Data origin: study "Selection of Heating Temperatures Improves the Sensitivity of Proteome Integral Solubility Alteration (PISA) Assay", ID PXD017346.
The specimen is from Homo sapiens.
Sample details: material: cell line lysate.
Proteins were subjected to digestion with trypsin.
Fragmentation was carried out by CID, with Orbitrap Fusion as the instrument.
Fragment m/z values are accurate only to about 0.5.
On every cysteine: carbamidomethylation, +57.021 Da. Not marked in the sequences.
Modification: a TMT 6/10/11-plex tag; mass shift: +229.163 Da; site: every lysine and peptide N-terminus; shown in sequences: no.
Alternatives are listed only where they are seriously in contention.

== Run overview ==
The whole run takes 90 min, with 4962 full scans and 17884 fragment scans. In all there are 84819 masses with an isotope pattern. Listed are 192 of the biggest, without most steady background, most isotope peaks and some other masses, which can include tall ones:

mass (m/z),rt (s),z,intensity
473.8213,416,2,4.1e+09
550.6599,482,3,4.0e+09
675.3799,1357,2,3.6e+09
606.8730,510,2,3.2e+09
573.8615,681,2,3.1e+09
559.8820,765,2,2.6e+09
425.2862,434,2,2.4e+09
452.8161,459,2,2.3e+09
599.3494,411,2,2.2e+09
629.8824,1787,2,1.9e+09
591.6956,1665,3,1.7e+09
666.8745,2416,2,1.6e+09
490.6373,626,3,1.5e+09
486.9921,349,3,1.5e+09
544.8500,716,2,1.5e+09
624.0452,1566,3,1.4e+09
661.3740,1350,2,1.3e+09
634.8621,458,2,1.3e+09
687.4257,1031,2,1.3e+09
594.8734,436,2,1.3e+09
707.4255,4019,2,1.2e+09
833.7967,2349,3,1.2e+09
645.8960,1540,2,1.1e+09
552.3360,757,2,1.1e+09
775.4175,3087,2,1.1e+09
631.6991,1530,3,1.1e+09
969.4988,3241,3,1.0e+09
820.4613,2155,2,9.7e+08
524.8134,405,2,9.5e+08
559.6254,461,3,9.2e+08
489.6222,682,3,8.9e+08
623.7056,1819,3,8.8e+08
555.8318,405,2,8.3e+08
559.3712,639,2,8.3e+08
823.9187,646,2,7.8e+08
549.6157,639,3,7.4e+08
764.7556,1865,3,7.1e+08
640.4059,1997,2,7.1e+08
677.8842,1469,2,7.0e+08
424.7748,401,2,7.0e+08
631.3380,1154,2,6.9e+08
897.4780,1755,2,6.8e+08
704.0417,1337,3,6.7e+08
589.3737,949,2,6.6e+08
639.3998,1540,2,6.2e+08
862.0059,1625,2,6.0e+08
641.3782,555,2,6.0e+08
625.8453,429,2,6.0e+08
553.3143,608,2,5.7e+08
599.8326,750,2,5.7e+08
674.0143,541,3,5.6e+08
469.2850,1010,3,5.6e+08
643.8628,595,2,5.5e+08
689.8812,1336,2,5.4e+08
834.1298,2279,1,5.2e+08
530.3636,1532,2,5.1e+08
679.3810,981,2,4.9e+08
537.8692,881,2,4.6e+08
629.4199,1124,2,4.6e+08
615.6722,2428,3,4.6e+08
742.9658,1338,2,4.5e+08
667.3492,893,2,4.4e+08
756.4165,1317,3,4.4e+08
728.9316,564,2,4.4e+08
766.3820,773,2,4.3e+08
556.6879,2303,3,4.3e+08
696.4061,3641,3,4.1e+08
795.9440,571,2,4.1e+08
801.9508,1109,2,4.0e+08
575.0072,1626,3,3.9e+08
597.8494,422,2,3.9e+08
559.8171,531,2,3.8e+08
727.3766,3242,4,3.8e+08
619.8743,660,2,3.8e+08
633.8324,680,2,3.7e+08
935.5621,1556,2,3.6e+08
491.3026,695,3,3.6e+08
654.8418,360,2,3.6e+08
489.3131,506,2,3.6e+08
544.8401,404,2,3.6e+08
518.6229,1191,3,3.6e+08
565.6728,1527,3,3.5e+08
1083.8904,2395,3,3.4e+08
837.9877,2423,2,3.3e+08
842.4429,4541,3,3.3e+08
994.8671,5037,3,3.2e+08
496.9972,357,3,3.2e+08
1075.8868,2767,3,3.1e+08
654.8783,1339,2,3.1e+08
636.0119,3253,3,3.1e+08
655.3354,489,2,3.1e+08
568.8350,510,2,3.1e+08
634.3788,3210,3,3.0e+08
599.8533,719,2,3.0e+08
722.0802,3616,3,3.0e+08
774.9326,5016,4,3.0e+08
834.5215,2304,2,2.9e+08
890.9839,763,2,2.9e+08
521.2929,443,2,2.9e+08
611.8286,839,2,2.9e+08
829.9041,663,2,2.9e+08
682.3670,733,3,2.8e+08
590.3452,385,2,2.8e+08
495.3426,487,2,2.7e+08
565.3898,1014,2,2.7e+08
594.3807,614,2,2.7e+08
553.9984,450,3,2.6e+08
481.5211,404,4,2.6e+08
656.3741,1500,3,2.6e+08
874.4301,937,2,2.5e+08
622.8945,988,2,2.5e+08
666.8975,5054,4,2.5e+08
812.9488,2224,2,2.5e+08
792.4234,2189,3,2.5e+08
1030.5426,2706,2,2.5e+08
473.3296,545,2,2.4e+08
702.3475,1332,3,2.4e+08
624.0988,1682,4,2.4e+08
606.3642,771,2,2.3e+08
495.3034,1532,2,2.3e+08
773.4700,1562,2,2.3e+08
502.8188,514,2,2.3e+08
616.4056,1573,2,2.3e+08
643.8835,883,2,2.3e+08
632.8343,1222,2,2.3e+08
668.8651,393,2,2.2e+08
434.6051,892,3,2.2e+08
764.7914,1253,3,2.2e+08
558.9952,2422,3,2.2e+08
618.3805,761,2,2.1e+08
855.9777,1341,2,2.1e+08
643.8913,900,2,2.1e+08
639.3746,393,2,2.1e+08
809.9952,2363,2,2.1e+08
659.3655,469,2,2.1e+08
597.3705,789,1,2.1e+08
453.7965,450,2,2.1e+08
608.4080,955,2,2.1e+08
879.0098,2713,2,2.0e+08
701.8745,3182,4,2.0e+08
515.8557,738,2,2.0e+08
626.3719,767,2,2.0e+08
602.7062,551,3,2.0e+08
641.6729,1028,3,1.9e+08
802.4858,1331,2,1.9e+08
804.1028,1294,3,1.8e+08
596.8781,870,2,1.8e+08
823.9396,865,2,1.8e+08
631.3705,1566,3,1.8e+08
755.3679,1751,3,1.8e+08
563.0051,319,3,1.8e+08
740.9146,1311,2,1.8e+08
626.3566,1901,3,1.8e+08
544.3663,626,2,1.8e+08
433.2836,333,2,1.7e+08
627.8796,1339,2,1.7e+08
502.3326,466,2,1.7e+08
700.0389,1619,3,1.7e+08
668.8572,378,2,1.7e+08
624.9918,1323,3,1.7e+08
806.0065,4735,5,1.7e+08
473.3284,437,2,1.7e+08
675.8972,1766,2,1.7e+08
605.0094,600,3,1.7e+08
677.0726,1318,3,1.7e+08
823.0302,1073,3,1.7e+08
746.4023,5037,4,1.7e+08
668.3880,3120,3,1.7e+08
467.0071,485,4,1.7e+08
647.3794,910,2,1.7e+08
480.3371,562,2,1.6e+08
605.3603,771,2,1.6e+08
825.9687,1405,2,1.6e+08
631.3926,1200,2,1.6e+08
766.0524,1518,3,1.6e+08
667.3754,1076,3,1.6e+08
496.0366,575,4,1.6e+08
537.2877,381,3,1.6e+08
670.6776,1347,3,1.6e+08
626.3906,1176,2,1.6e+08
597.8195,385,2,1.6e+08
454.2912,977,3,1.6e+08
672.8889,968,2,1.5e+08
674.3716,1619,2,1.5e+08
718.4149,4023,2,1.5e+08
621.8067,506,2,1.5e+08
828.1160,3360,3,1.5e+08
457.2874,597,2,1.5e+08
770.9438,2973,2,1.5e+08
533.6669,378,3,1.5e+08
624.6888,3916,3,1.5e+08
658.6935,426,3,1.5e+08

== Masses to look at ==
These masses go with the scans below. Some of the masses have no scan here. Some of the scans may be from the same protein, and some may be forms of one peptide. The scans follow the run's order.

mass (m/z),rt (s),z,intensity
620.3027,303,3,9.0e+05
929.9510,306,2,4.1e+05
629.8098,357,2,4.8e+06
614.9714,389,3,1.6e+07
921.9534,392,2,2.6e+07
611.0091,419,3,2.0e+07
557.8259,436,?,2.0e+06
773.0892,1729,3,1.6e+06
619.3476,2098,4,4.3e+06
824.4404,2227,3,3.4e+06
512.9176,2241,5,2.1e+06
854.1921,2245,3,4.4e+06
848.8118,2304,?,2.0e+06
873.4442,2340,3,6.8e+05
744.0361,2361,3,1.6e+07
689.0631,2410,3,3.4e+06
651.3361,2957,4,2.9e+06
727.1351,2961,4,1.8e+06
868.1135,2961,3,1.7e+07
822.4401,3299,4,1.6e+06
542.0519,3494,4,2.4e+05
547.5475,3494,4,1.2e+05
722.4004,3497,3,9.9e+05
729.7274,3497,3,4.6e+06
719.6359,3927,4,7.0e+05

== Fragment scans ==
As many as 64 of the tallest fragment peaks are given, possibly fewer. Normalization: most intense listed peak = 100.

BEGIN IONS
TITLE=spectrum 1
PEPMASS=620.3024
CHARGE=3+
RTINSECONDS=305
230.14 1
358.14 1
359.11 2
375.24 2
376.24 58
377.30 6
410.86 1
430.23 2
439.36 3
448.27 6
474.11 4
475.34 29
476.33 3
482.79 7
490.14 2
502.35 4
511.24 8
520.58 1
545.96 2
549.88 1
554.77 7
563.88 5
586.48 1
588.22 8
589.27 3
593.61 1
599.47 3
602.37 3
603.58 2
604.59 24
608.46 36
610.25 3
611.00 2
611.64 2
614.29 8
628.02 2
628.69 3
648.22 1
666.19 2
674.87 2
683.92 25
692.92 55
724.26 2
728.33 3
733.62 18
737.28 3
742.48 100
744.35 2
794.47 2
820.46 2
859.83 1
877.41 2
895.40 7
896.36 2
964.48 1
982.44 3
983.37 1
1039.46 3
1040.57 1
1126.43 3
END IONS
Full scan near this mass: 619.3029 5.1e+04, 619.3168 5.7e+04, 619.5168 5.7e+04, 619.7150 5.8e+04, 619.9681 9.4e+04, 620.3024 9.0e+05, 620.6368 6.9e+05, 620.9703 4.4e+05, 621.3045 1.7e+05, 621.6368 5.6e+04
Sequence: ECM(+15.99)AGTSGSEEVK (very strong, 99%)
Source protein: Kinectin (KTN1, Q86UP2)
Explained peaks: b12^2 (742.48), y1 (376.24), b11^2 (692.92), y2 (475.34), b11-H2O^2 (683.92), y3 (604.59), b12-H2O^2 or y4 (733.62), y10-H2O^2 (588.22), b8-H2O^2 (511.24), b6 (895.40), b9-H2O^2 (554.77), b6^2 (448.27), y1 iso1 (377.30), b9^2 (563.88), b7 (982.44), b4 (737.28), b8 (1039.46), y2 iso1 (476.33), b9 (1126.43), b3 (666.19), b5 (794.47), b6 iso1 (896.36), b8 iso1 (1040.57), b7 iso1 (983.37)

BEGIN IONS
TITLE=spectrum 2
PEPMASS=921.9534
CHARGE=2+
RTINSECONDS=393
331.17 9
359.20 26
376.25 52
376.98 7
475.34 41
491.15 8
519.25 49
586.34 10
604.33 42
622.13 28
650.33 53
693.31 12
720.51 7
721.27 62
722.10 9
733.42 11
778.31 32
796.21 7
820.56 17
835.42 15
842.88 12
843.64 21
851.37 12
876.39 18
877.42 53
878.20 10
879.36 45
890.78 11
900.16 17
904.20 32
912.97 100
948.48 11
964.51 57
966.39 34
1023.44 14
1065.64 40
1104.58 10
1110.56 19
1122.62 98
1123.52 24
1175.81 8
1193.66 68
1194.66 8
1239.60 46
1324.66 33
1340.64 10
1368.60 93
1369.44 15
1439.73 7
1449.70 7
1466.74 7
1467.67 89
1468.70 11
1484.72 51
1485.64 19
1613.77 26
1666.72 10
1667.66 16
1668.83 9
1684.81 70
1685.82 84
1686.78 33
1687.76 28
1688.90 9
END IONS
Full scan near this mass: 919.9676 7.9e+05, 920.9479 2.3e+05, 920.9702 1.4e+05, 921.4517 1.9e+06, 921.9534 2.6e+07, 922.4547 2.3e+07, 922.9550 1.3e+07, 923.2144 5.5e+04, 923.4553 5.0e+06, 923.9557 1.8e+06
Relative to scan 1, this peptide measures about 15.99 Da lighter. The peaks in common include scan 1's y1, y2 and y3. Moved by the same mass: scan 1's b3 to 650.33, b4 to 721.27, b5 to 778.31, b6 to 879.36, b7 to 966.39.
Sequence: ECMAGTSGSEEVK (very strong, 99%)
Source protein: Kinectin (KTN1, Q86UP2)
Explained peaks: precursor-H2O^2 (912.97), y9 (1122.62), b11 (1368.60), b12 (1467.67), y10 (1193.66), b4 (721.27), y7 (964.51), y6 (877.42), b3 (650.33), y1 (376.25), y12 (1484.72), b2 (519.25), b10 (1239.60), b6 (879.36), y3 (604.33), y2 (475.34), y8 (1065.64), b7 (966.39), y11 (1324.66), b5 (778.31), b1 (359.20), y9 iso1 (1123.52), b9 (1110.56), y12 iso1 (1485.64), y5 (820.56), b11 iso1 (1369.44), b8 (1023.44), a6 (851.37), a4 (693.31), y4 (733.42), b12 iso1 (1468.70), b7-H2O (948.48), y9-H2O (1104.58), y3-H2O (586.34), a1 (331.17), b4 iso1 (722.10), a2 (491.15), y10 iso1 (1194.66), b12-H2O (1449.70), y12-H2O (1466.74), a12 (1439.73)

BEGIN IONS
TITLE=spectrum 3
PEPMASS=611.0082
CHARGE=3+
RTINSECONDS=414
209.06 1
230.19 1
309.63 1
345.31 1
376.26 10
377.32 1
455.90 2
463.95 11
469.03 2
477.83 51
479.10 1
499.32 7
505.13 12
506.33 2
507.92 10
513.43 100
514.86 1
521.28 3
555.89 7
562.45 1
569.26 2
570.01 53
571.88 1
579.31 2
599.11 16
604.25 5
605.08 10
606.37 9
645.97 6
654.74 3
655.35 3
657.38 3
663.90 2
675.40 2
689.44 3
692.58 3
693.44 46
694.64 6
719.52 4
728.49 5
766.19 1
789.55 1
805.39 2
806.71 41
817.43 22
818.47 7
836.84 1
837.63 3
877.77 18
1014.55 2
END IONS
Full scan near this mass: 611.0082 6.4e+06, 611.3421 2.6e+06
Sequence: AYGPAQHAISTEK (very strong, 99%)
Source protein: 14 kDa phosphohistidine phosphatase (PHPT1, Q9NRX4)
Explained peaks: b8^2 (513.43), b9^2 (570.01), b7^2 (477.83), y4 (693.44), y5 (806.71), b6 (817.43), y6 (877.77), y2 or y12-H2O^3 (505.13), y7^2 (507.92), y1 (376.26), y3 (606.37), b6 iso1 (818.47), b12^2 (728.49), b12-H2O^2 (719.52), b5 (689.44), b3 (521.28), y7 (1014.55), y1 iso1 (377.32)

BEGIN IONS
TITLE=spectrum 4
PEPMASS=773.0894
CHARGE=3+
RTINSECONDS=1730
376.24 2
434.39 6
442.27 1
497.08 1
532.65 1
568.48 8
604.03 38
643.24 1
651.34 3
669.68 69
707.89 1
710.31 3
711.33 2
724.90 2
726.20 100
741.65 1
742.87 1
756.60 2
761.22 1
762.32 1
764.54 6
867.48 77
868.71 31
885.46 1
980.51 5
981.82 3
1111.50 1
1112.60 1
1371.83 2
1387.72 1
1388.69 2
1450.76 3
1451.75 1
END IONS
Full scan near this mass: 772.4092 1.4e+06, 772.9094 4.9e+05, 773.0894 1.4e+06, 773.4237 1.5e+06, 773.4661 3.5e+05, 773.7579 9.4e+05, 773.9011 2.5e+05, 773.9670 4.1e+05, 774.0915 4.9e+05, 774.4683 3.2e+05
Sequence: APALQPGEAAAMIPPPQSSVR (strong, 90%)
Source protein: Isoform 4 of Uncharacterized protein C1orf159 (C1orf159, Q96HA4-4)
Explained peaks: b13^2 (726.20), y8 (867.48), b12^2 (669.68), b11^2 (604.03), b10^2 (568.48), y8^2 (434.39), y9 (980.51), b5 (710.31), b13 (1450.76), b13 iso1 (1451.75)

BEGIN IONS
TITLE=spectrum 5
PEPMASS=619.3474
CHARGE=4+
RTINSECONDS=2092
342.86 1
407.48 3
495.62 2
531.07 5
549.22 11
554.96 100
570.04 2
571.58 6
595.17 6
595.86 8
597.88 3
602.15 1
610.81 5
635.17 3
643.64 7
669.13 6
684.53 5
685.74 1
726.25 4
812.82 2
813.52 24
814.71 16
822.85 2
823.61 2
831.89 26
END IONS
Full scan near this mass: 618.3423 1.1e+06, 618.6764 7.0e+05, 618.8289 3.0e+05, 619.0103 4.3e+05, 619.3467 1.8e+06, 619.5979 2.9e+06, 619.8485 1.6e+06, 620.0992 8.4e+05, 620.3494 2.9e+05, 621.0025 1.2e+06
Sequence: VLELEPNNFEATNELRK (very strong, 99%)
Source protein: RNA polymerase II-associated protein 3 (RPAP3, Q9H6T3)
Explained peaks: y12^3 (554.96), y12^2 (831.89), b5 (813.52), b5 iso1 (814.71), b9^2 (643.64), b3 (571.58), y9^2 (669.13), b4 (684.53), y7^2 (531.07), y10^2 (726.25), y13^3 (597.88), b8^2 (570.04)

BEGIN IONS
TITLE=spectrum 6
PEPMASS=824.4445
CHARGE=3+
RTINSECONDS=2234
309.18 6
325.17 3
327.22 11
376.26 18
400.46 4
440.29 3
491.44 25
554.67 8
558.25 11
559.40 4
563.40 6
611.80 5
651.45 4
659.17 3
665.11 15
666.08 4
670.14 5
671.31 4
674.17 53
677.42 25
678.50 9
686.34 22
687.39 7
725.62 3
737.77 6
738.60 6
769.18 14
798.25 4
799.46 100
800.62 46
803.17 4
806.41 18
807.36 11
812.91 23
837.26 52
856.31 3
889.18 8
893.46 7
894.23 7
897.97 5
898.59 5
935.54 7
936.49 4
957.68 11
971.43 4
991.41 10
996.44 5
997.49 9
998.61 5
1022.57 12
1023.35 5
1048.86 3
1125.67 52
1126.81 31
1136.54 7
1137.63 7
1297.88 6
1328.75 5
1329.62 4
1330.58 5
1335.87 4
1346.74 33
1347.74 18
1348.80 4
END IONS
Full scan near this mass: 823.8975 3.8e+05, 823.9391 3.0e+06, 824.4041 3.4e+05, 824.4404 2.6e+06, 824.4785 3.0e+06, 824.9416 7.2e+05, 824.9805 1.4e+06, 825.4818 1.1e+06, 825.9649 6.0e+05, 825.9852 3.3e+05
Sequence: NTIQLPTQPLNSEEWDK (very strong, 99%)
Source protein: Mitochondrial ribonuclease P catalytic subunit (PRORP, O15091)
Explained peaks: b5 (799.46), y9^2 (674.17), b8 (1125.67), y12^2 (837.26), b5 iso1 (800.62), y9 (1346.74), b8 iso1 (1126.81), y2 (491.44), y3 (677.42), b4 (686.34), y1 (376.26), y4 (806.41), y9 iso1 (1347.74), y9-H2O^2 (665.11), b12^2 (769.18), y6 (1022.57), y14^2 (957.68), b3 (558.25), y4 iso1 (807.36), b15^2 (991.41), y3 iso1 (678.50), b7 (997.49), y13^2 (893.46), b4 iso1 (687.39), y7 (1136.54), y5 (935.54), b8^2 (563.40), y10^2 (737.77), b14^2 (897.97), b9^2 (611.80), b7 iso1 (998.61), b3 iso1 (559.40), y5 iso1 (936.49), b10 (1335.87), b11^2 (725.62)

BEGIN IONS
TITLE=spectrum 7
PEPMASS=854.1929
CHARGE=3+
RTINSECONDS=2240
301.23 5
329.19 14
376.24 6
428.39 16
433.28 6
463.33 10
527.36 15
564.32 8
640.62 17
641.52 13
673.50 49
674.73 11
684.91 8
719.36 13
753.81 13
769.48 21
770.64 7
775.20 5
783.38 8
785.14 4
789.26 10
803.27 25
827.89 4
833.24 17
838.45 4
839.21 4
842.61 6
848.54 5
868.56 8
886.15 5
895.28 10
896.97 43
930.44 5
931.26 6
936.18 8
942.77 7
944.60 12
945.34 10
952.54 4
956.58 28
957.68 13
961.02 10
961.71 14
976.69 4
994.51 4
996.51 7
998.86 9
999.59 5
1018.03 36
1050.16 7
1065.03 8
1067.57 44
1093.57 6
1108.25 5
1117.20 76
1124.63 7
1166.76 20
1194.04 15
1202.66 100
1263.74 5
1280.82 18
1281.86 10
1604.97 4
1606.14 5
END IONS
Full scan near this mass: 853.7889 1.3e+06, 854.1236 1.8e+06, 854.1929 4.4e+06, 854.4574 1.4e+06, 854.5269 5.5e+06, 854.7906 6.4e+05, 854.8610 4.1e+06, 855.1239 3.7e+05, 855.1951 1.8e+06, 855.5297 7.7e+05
Sequence: VVVLEVQQRPQVPSVPISK (very strong, 99%)
Source protein: Ubiquitin carboxyl-terminal hydrolase 19 (USP19, O94966)
Explained peaks: y4 (673.50), y17^2 (1067.57), y14^2 (896.97), y16^2 (1018.03), y7 (956.58), b12^2 (803.27), b5 (769.48), y9-NH3 (1166.76), y10 or b9 (1280.82), b2 (428.39), b3 (527.36), b1 (329.19), b11^2 (753.81), y7 iso1 (957.68), y11^2 (719.36), b15^2 (944.60), b14^2 (895.28), y15^2 (961.02), y2 (463.33), y12^2 (783.38), b6 (868.56), b5 iso1 (770.64), b8 (1124.63), b7 (996.51), y1 (376.24), a1 (301.23), b14-H2O^2 (886.15), precursor-H2O^3 (848.54), b12 iso1 (1606.14), b12 (1604.97)

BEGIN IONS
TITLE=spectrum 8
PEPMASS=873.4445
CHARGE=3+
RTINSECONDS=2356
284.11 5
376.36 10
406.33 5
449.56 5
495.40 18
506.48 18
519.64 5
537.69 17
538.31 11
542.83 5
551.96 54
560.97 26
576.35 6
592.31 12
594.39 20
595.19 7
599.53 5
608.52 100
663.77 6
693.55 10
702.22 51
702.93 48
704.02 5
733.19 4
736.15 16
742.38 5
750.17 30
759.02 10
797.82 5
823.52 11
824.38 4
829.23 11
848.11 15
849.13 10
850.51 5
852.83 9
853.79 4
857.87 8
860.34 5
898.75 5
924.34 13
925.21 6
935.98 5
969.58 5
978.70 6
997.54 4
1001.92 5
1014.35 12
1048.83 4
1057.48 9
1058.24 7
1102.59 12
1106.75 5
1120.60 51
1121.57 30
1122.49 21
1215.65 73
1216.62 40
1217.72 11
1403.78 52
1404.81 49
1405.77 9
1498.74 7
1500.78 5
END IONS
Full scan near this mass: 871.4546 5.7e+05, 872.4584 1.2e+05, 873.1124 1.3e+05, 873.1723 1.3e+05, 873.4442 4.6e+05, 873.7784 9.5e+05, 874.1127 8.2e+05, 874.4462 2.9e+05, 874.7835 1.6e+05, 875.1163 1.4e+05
Sequence: LDHSM(+15.99)CIIPWPVTCASEK (very strong, 99%)
Source protein: Rab9 effector protein with kelch motifs (RABEPK, Q7Z6M1)
Explained peaks: b8^2 (608.52), b8 (1215.65), b7^2 (551.96), y10 (1403.78), y10^2 (702.22), y8 (1120.60), y10 iso1 (1404.81), b8 iso1 (1216.62), b10^2 (750.17), y8 iso1 (1121.57), y8^2 (560.97), b6^2 (495.40), b12^2 (848.11), y6 (924.34), b7 or y8-H2O (1102.59), b15^2 (1014.35), y3 (592.31), y5 (823.52), y11^2 (759.02), y10-H2O^2 (693.55), y1 (376.36), b16^2 (1057.48), b10 (1498.74), y6 iso1 (925.21), b14^2 (978.70), b13^2 (898.75), y5 iso1 (824.38)

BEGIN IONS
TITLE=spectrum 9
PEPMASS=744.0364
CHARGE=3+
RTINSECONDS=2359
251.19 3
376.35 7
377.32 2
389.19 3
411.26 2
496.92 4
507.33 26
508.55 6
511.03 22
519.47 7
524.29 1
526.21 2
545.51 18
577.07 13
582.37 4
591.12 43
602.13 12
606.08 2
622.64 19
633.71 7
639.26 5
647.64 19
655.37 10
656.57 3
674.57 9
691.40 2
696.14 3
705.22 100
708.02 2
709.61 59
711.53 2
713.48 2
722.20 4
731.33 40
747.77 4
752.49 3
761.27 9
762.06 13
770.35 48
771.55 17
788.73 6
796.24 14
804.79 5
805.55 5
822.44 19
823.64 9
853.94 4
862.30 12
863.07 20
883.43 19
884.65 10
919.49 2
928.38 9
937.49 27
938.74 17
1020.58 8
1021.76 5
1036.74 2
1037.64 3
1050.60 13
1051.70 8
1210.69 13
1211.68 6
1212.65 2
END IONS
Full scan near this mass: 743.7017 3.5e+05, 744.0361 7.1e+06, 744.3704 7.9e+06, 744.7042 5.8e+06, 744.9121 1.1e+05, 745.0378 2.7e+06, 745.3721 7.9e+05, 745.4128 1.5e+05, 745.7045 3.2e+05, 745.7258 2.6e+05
Sequence: FYDDLHCIDISDMK (very strong, 99%)
Source protein: Rab9 effector protein with kelch motifs (RABEPK, Q7Z6M1)
Explained peaks: b9^2 (705.22), y4 (709.61), b4 (770.35), b7^2 (591.12), y10^2 (731.33), y6 (937.49), y2 (507.33), b6^2 (511.03), y5 (822.44), b8^2 (647.64), b5 (883.43), b4 iso1 (771.55), y7 (1050.60), y8 (1210.69), b12^2 (862.30), b3 (655.37), y5 iso1 (823.64), y9^2 (674.57), b13^2 (928.38), b10^2 (761.27), b6 (1020.58), y7 iso1 (1051.70), y1 (376.35), y8 iso1 (1211.68), b6 iso1 (1021.76), b3 iso1 (656.57), y8^2 (606.08)

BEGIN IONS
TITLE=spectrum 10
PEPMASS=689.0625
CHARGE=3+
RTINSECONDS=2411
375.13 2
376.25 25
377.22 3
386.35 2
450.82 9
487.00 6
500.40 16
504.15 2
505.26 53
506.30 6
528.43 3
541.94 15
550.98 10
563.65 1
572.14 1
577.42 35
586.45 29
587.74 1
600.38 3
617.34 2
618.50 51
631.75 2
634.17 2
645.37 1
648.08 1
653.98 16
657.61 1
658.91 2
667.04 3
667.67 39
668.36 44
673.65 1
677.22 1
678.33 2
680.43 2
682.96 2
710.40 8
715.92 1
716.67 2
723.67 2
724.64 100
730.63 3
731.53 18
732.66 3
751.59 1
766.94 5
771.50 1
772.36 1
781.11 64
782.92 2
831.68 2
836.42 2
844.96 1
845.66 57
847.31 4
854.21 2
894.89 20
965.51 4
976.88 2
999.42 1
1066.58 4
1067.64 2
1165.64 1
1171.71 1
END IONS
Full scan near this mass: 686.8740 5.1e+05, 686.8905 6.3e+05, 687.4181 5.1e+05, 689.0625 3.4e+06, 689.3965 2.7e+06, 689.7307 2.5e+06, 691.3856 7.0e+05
Sequence: YQLHEVTAYLLEK (very strong, 99%)
Source protein: Vacuolar protein sorting-associated protein 8 homolog (VPS8, Q8N3P4)
Explained peaks: b10^2 (724.64), b11^2 (781.11), b12^2 (845.66), y2 (505.26), y3 (618.50), b9^2 (667.67), b8-H2O^2 (577.42), b8^2 (586.45), y1 (376.25), y4 (731.53), b6^2 (500.40), b7-H2O^2 (541.94), b7^2 (550.98), b5^2 (450.82), y2 iso1 (506.30), y7 (1066.58), y6 (965.51), y4 iso1 (732.66), y1 iso1 (377.22), y3-H2O (600.38), b3-NH3 (617.34), b4^2 (386.35), b3 (634.17), y7 iso1 (1067.64)

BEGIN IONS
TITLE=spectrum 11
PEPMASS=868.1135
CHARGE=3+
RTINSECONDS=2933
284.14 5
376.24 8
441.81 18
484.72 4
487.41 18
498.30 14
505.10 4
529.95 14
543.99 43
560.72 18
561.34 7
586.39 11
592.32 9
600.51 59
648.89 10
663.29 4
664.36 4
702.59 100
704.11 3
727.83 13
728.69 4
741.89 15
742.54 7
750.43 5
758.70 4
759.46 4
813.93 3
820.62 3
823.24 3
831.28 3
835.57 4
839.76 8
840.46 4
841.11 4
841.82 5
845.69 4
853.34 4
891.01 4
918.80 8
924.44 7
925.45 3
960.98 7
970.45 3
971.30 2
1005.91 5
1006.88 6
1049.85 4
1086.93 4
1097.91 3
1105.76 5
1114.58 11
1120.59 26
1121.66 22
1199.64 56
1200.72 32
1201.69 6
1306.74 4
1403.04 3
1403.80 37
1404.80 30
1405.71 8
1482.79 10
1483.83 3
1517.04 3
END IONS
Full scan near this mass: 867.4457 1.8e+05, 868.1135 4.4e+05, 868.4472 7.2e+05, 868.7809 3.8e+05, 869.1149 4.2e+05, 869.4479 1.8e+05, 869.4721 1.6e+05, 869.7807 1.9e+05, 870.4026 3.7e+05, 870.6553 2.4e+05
Compared with scan 8, the neutral mass is about 15.99 Da lighter. Shared peaks include scan 8's y1, y3, y6, y8, y8^2, y10 and y10^2. Shifted by that mass, divided by the ion's charge: that scan's b7^2 to 543.99, b8 to 1199.64, b8^2 to 600.51, b10 to 1482.79, b10^2 to 741.89.
Sequence: LDHSMCIIPWPVTCASEK (very strong, 99%)
Source protein: Rab9 effector protein with kelch motifs (RABEPK, Q7Z6M1)
Explained peaks: y10^2 (702.59), b8^2 (600.51), b8 (1199.64), b7^2 (543.99), y10 (1403.80), b8 iso1 (1200.72), y10 iso1 (1404.80), y8 (1120.59), y8 iso1 (1121.66), y8^2 (560.72), b6^2 or y2-H2O (487.41), b10^2 (741.89), b9^2 (648.89), b10 (1482.79), y3 (592.32), b12^2 (839.76), y1 (376.24), y6 (924.44), y14^2 (960.98), b15^2 (1005.91), b4-H2O (664.36), y9 (1306.74), y4 (663.29), b10 iso1 (1483.83), y6 iso1 (925.45), b14^2 (970.45)

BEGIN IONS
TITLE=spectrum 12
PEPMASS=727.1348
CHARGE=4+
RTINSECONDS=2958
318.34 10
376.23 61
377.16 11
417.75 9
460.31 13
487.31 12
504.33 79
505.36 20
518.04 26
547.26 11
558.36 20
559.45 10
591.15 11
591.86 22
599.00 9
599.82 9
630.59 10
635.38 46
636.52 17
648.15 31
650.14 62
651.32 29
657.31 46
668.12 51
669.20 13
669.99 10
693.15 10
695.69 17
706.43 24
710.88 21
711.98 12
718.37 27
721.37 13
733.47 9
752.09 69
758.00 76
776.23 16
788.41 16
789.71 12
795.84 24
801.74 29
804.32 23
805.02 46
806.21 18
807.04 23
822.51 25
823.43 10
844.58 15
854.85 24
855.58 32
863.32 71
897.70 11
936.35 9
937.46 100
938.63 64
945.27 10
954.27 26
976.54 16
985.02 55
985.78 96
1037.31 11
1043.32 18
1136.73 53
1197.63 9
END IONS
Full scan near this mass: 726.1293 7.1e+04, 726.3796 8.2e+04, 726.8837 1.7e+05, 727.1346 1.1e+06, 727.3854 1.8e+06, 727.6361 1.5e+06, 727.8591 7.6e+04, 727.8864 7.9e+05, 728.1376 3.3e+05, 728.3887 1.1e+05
Sequence: AVTGYTDPYTGQQISLFQAMQK (very strong, 99%)
Source protein: Epiplakin (EPPK1, P58107)
Explained peaks: b7 (937.46), y2 (504.33), b14^2 (863.32), b7 iso1 (938.63), y1 (376.23), y15^2 (985.02), y3 (635.38), y9^2 (648.15), b6 (822.51), y4 (706.43), b4 (558.36), y2 iso1 (505.36), y3 iso1 (636.52), y11^2 (776.23), b5 (721.37), y2-NH3 (487.31), y1 iso1 (377.16), b15-H2O^2 (897.70), y3^2 (318.34), b6 iso1 (823.43), b4 iso1 (559.45), y14^2 (936.35), b9 (1197.63), y5^2 (417.75), b12-H2O^2 (733.47)

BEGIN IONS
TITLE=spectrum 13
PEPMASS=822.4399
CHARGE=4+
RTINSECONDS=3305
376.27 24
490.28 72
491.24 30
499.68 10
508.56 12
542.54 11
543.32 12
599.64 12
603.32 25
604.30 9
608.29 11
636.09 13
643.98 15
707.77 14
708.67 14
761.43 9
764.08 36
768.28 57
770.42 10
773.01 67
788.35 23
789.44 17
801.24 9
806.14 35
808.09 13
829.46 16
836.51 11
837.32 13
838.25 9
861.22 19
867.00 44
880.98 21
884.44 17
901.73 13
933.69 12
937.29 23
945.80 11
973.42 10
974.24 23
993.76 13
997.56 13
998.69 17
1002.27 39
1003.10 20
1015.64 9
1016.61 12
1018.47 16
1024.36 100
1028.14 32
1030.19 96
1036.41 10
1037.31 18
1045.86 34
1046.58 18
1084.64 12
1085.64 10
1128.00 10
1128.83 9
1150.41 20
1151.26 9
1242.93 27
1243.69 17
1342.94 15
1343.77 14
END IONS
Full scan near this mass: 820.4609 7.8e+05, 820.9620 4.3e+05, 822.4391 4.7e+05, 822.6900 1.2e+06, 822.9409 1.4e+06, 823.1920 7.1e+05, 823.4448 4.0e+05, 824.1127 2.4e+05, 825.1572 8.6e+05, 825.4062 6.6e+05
Sequence: unidentified

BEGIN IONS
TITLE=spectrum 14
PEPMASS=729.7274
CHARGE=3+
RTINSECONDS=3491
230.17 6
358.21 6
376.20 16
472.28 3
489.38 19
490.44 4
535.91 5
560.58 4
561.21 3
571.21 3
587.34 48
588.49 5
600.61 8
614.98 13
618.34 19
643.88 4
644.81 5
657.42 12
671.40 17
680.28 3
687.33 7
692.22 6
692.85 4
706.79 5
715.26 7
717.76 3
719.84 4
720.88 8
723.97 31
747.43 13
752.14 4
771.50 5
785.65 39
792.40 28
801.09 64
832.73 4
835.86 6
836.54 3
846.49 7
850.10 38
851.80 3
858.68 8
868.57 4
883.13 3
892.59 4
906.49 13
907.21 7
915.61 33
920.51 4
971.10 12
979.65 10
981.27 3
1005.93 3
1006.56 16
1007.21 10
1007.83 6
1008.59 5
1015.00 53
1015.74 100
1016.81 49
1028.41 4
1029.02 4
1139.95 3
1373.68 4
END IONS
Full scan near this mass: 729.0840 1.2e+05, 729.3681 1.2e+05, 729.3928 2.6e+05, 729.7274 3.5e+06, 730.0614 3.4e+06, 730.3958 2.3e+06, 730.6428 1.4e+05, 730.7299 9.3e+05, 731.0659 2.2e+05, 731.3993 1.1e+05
Sequence: QNDQVSFASLVEELK and a sodium ion in place of a proton (+21.982 Da), position not fixed by the fragments (strong, 90%)
Source protein: Kinectin (KTN1, Q86UP2)
Explained peaks: y12^2 (801.09), b3 (587.34), b12^2 (785.65), b13^2 (850.10), y14^2 (915.61), precursor-H2O^3 (723.97), y12-NH3^2 or y12-H2O^2 (792.40), y3 (618.34), y2 (489.38), y1 (376.20), b14^2 or y14-H2O^2 (906.49), y13^2 (858.68), b4 (715.26), b3 iso1 (588.49), y2 iso1 (490.44), y10 (1373.68), y5 (868.57), y9^2 (643.88)

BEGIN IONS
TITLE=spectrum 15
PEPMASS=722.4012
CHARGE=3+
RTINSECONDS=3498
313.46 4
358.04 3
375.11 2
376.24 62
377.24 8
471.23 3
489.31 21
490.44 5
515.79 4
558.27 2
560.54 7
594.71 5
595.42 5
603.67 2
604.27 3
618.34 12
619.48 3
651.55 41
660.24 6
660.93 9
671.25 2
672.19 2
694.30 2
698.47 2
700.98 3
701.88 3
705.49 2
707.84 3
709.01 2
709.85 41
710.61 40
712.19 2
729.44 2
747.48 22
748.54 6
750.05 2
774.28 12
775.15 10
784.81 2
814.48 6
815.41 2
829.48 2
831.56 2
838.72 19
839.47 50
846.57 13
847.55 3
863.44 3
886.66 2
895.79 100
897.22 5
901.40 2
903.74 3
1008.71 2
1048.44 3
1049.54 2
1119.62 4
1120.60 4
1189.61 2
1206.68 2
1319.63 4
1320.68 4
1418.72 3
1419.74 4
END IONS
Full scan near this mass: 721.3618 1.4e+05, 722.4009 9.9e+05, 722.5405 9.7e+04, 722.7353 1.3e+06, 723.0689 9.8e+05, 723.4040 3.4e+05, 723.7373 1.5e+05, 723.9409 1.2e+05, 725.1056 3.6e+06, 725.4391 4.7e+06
Relative to scan 14, this peptide measures about 21.98 Da lighter. Shared peaks include scan 14's y1, y2 and y3. Shifted by that mass, divided by the ion's charge: that scan's b12^2 to 774.28, y5 to 846.57.
Sequence: QNDQVSFASLVEELK (very strong, 99%)
Source protein: Kinectin (KTN1, Q86UP2)
Explained peaks: b14^2 (895.79), y1 (376.24), b11^2 (709.85), b10-H2O^2 (651.55), y4 (747.48), y2 (489.31), y13-H2O^2 or b13^2 (838.72), y5 (846.57), b12^2 (774.28), y3 (618.34), y1 iso1 (377.24), b8^2 (560.54), y4 iso1 (748.54), b5 (814.48), y2 iso1 (490.44), b8 (1119.62), b10 (1319.63), y3 iso1 (619.48), b7 (1048.44), b11-H2O^2 (700.98), b11 (1418.72), b5 iso1 (815.41), b9 (1206.68), b6 (901.40), b7 iso1 (1049.54)

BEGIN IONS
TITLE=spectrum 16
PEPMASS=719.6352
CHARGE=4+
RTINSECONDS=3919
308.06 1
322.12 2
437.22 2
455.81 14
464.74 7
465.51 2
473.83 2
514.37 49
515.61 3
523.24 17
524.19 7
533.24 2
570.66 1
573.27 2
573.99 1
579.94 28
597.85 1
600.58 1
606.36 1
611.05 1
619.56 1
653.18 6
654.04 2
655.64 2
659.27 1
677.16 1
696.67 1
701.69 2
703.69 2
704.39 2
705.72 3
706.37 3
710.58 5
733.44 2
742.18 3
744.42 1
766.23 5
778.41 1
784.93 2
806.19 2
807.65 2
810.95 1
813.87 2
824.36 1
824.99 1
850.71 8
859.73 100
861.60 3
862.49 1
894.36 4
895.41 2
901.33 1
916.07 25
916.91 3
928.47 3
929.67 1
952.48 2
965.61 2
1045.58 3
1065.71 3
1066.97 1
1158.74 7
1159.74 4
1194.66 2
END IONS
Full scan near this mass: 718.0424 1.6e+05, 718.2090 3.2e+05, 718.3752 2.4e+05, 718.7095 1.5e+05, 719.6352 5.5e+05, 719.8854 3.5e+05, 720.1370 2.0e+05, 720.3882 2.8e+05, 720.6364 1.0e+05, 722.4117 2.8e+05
Sequence: PAQFATTVLPPIPANSFQLESDFR (very strong, 99%)
Source protein: RNA polymerase II-associated protein 3 (RPAP3, Q9H6T3)
Explained peaks: y15^2 (859.73), b8-H2O^2 (514.37), b9^2 (579.94), y16^2 (916.07), b8^2 (523.24), b9 (1158.74), y5 (653.18), y6 (766.23), y7 (894.36), b9 iso1 (1159.74), b8 (1045.58), y12^2 (705.72), b7-H2O (928.47), y2 (322.12), y3 (437.22), y7 iso1 (895.41), y5 iso1 (654.04)

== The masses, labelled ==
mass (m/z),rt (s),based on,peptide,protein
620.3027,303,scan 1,ECM(+15.99)AGTSGSEEVK,KTN1
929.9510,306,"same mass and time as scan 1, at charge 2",ECM(+15.99)AGTSGSEEVK,KTN1
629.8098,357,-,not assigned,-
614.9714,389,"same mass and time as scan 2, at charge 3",ECMAGTSGSEEVK,KTN1
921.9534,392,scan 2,ECMAGTSGSEEVK,KTN1
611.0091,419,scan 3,AYGPAQHAISTEK,PHPT1
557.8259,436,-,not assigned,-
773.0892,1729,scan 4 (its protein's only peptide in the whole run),APALQPGEAAAMIPPPQSSVR,C1orf159 (rests on one peptide)
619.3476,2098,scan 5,VLELEPNNFEATNELRK,RPAP3
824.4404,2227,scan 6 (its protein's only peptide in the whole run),NTIQLPTQPLNSEEWDK,PRORP (rests on one peptide)
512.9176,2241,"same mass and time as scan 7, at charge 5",VVVLEVQQRPQVPSVPISK,USP19
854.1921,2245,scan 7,VVVLEVQQRPQVPSVPISK,USP19
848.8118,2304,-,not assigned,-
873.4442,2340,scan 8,LDHSM(+15.99)CIIPWPVTCASEK,RABEPK
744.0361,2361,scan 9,FYDDLHCIDISDMK,RABEPK
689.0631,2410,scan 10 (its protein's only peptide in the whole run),YQLHEVTAYLLEK,VPS8 (rests on one peptide)
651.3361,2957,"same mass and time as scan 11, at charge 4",LDHSMCIIPWPVTCASEK,RABEPK
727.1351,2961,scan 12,AVTGYTDPYTGQQISLFQAMQK,EPPK1
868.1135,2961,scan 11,LDHSMCIIPWPVTCASEK,RABEPK
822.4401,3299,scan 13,not assigned,-
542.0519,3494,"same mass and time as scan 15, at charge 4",QNDQVSFASLVEELK,KTN1
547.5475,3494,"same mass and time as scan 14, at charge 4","QNDQVSFASLVEELK, carrying a sodium ion in place of a proton (+21.982 Da) at an undetermined site",KTN1
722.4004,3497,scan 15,QNDQVSFASLVEELK,KTN1
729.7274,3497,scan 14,"QNDQVSFASLVEELK, carrying a sodium ion in place of a proton (+21.982 Da) at an undetermined site",KTN1
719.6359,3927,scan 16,PAQFATTVLPPIPANSFQLESDFR,RPAP3

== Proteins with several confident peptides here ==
- Scans 1, 2, 14 and 15: 2 peptides of Kinectin (KTN1, Q86UP2). These scans cover residues 786-800 and 1104-1116 of its 1357 residues.
- Scans 5 and 16: 2 peptides of RNA polymerase II-associated protein 3 (RPAP3, Q9H6T3). These scans cover residues 227-243 and 534-557 of its 665 residues.
- Scans 8, 9 and 11: 2 peptides of Rab9 effector protein with kelch motifs (RABEPK, Q7Z6M1). These scans cover residues 216-229 and 294-311 of its 372 residues.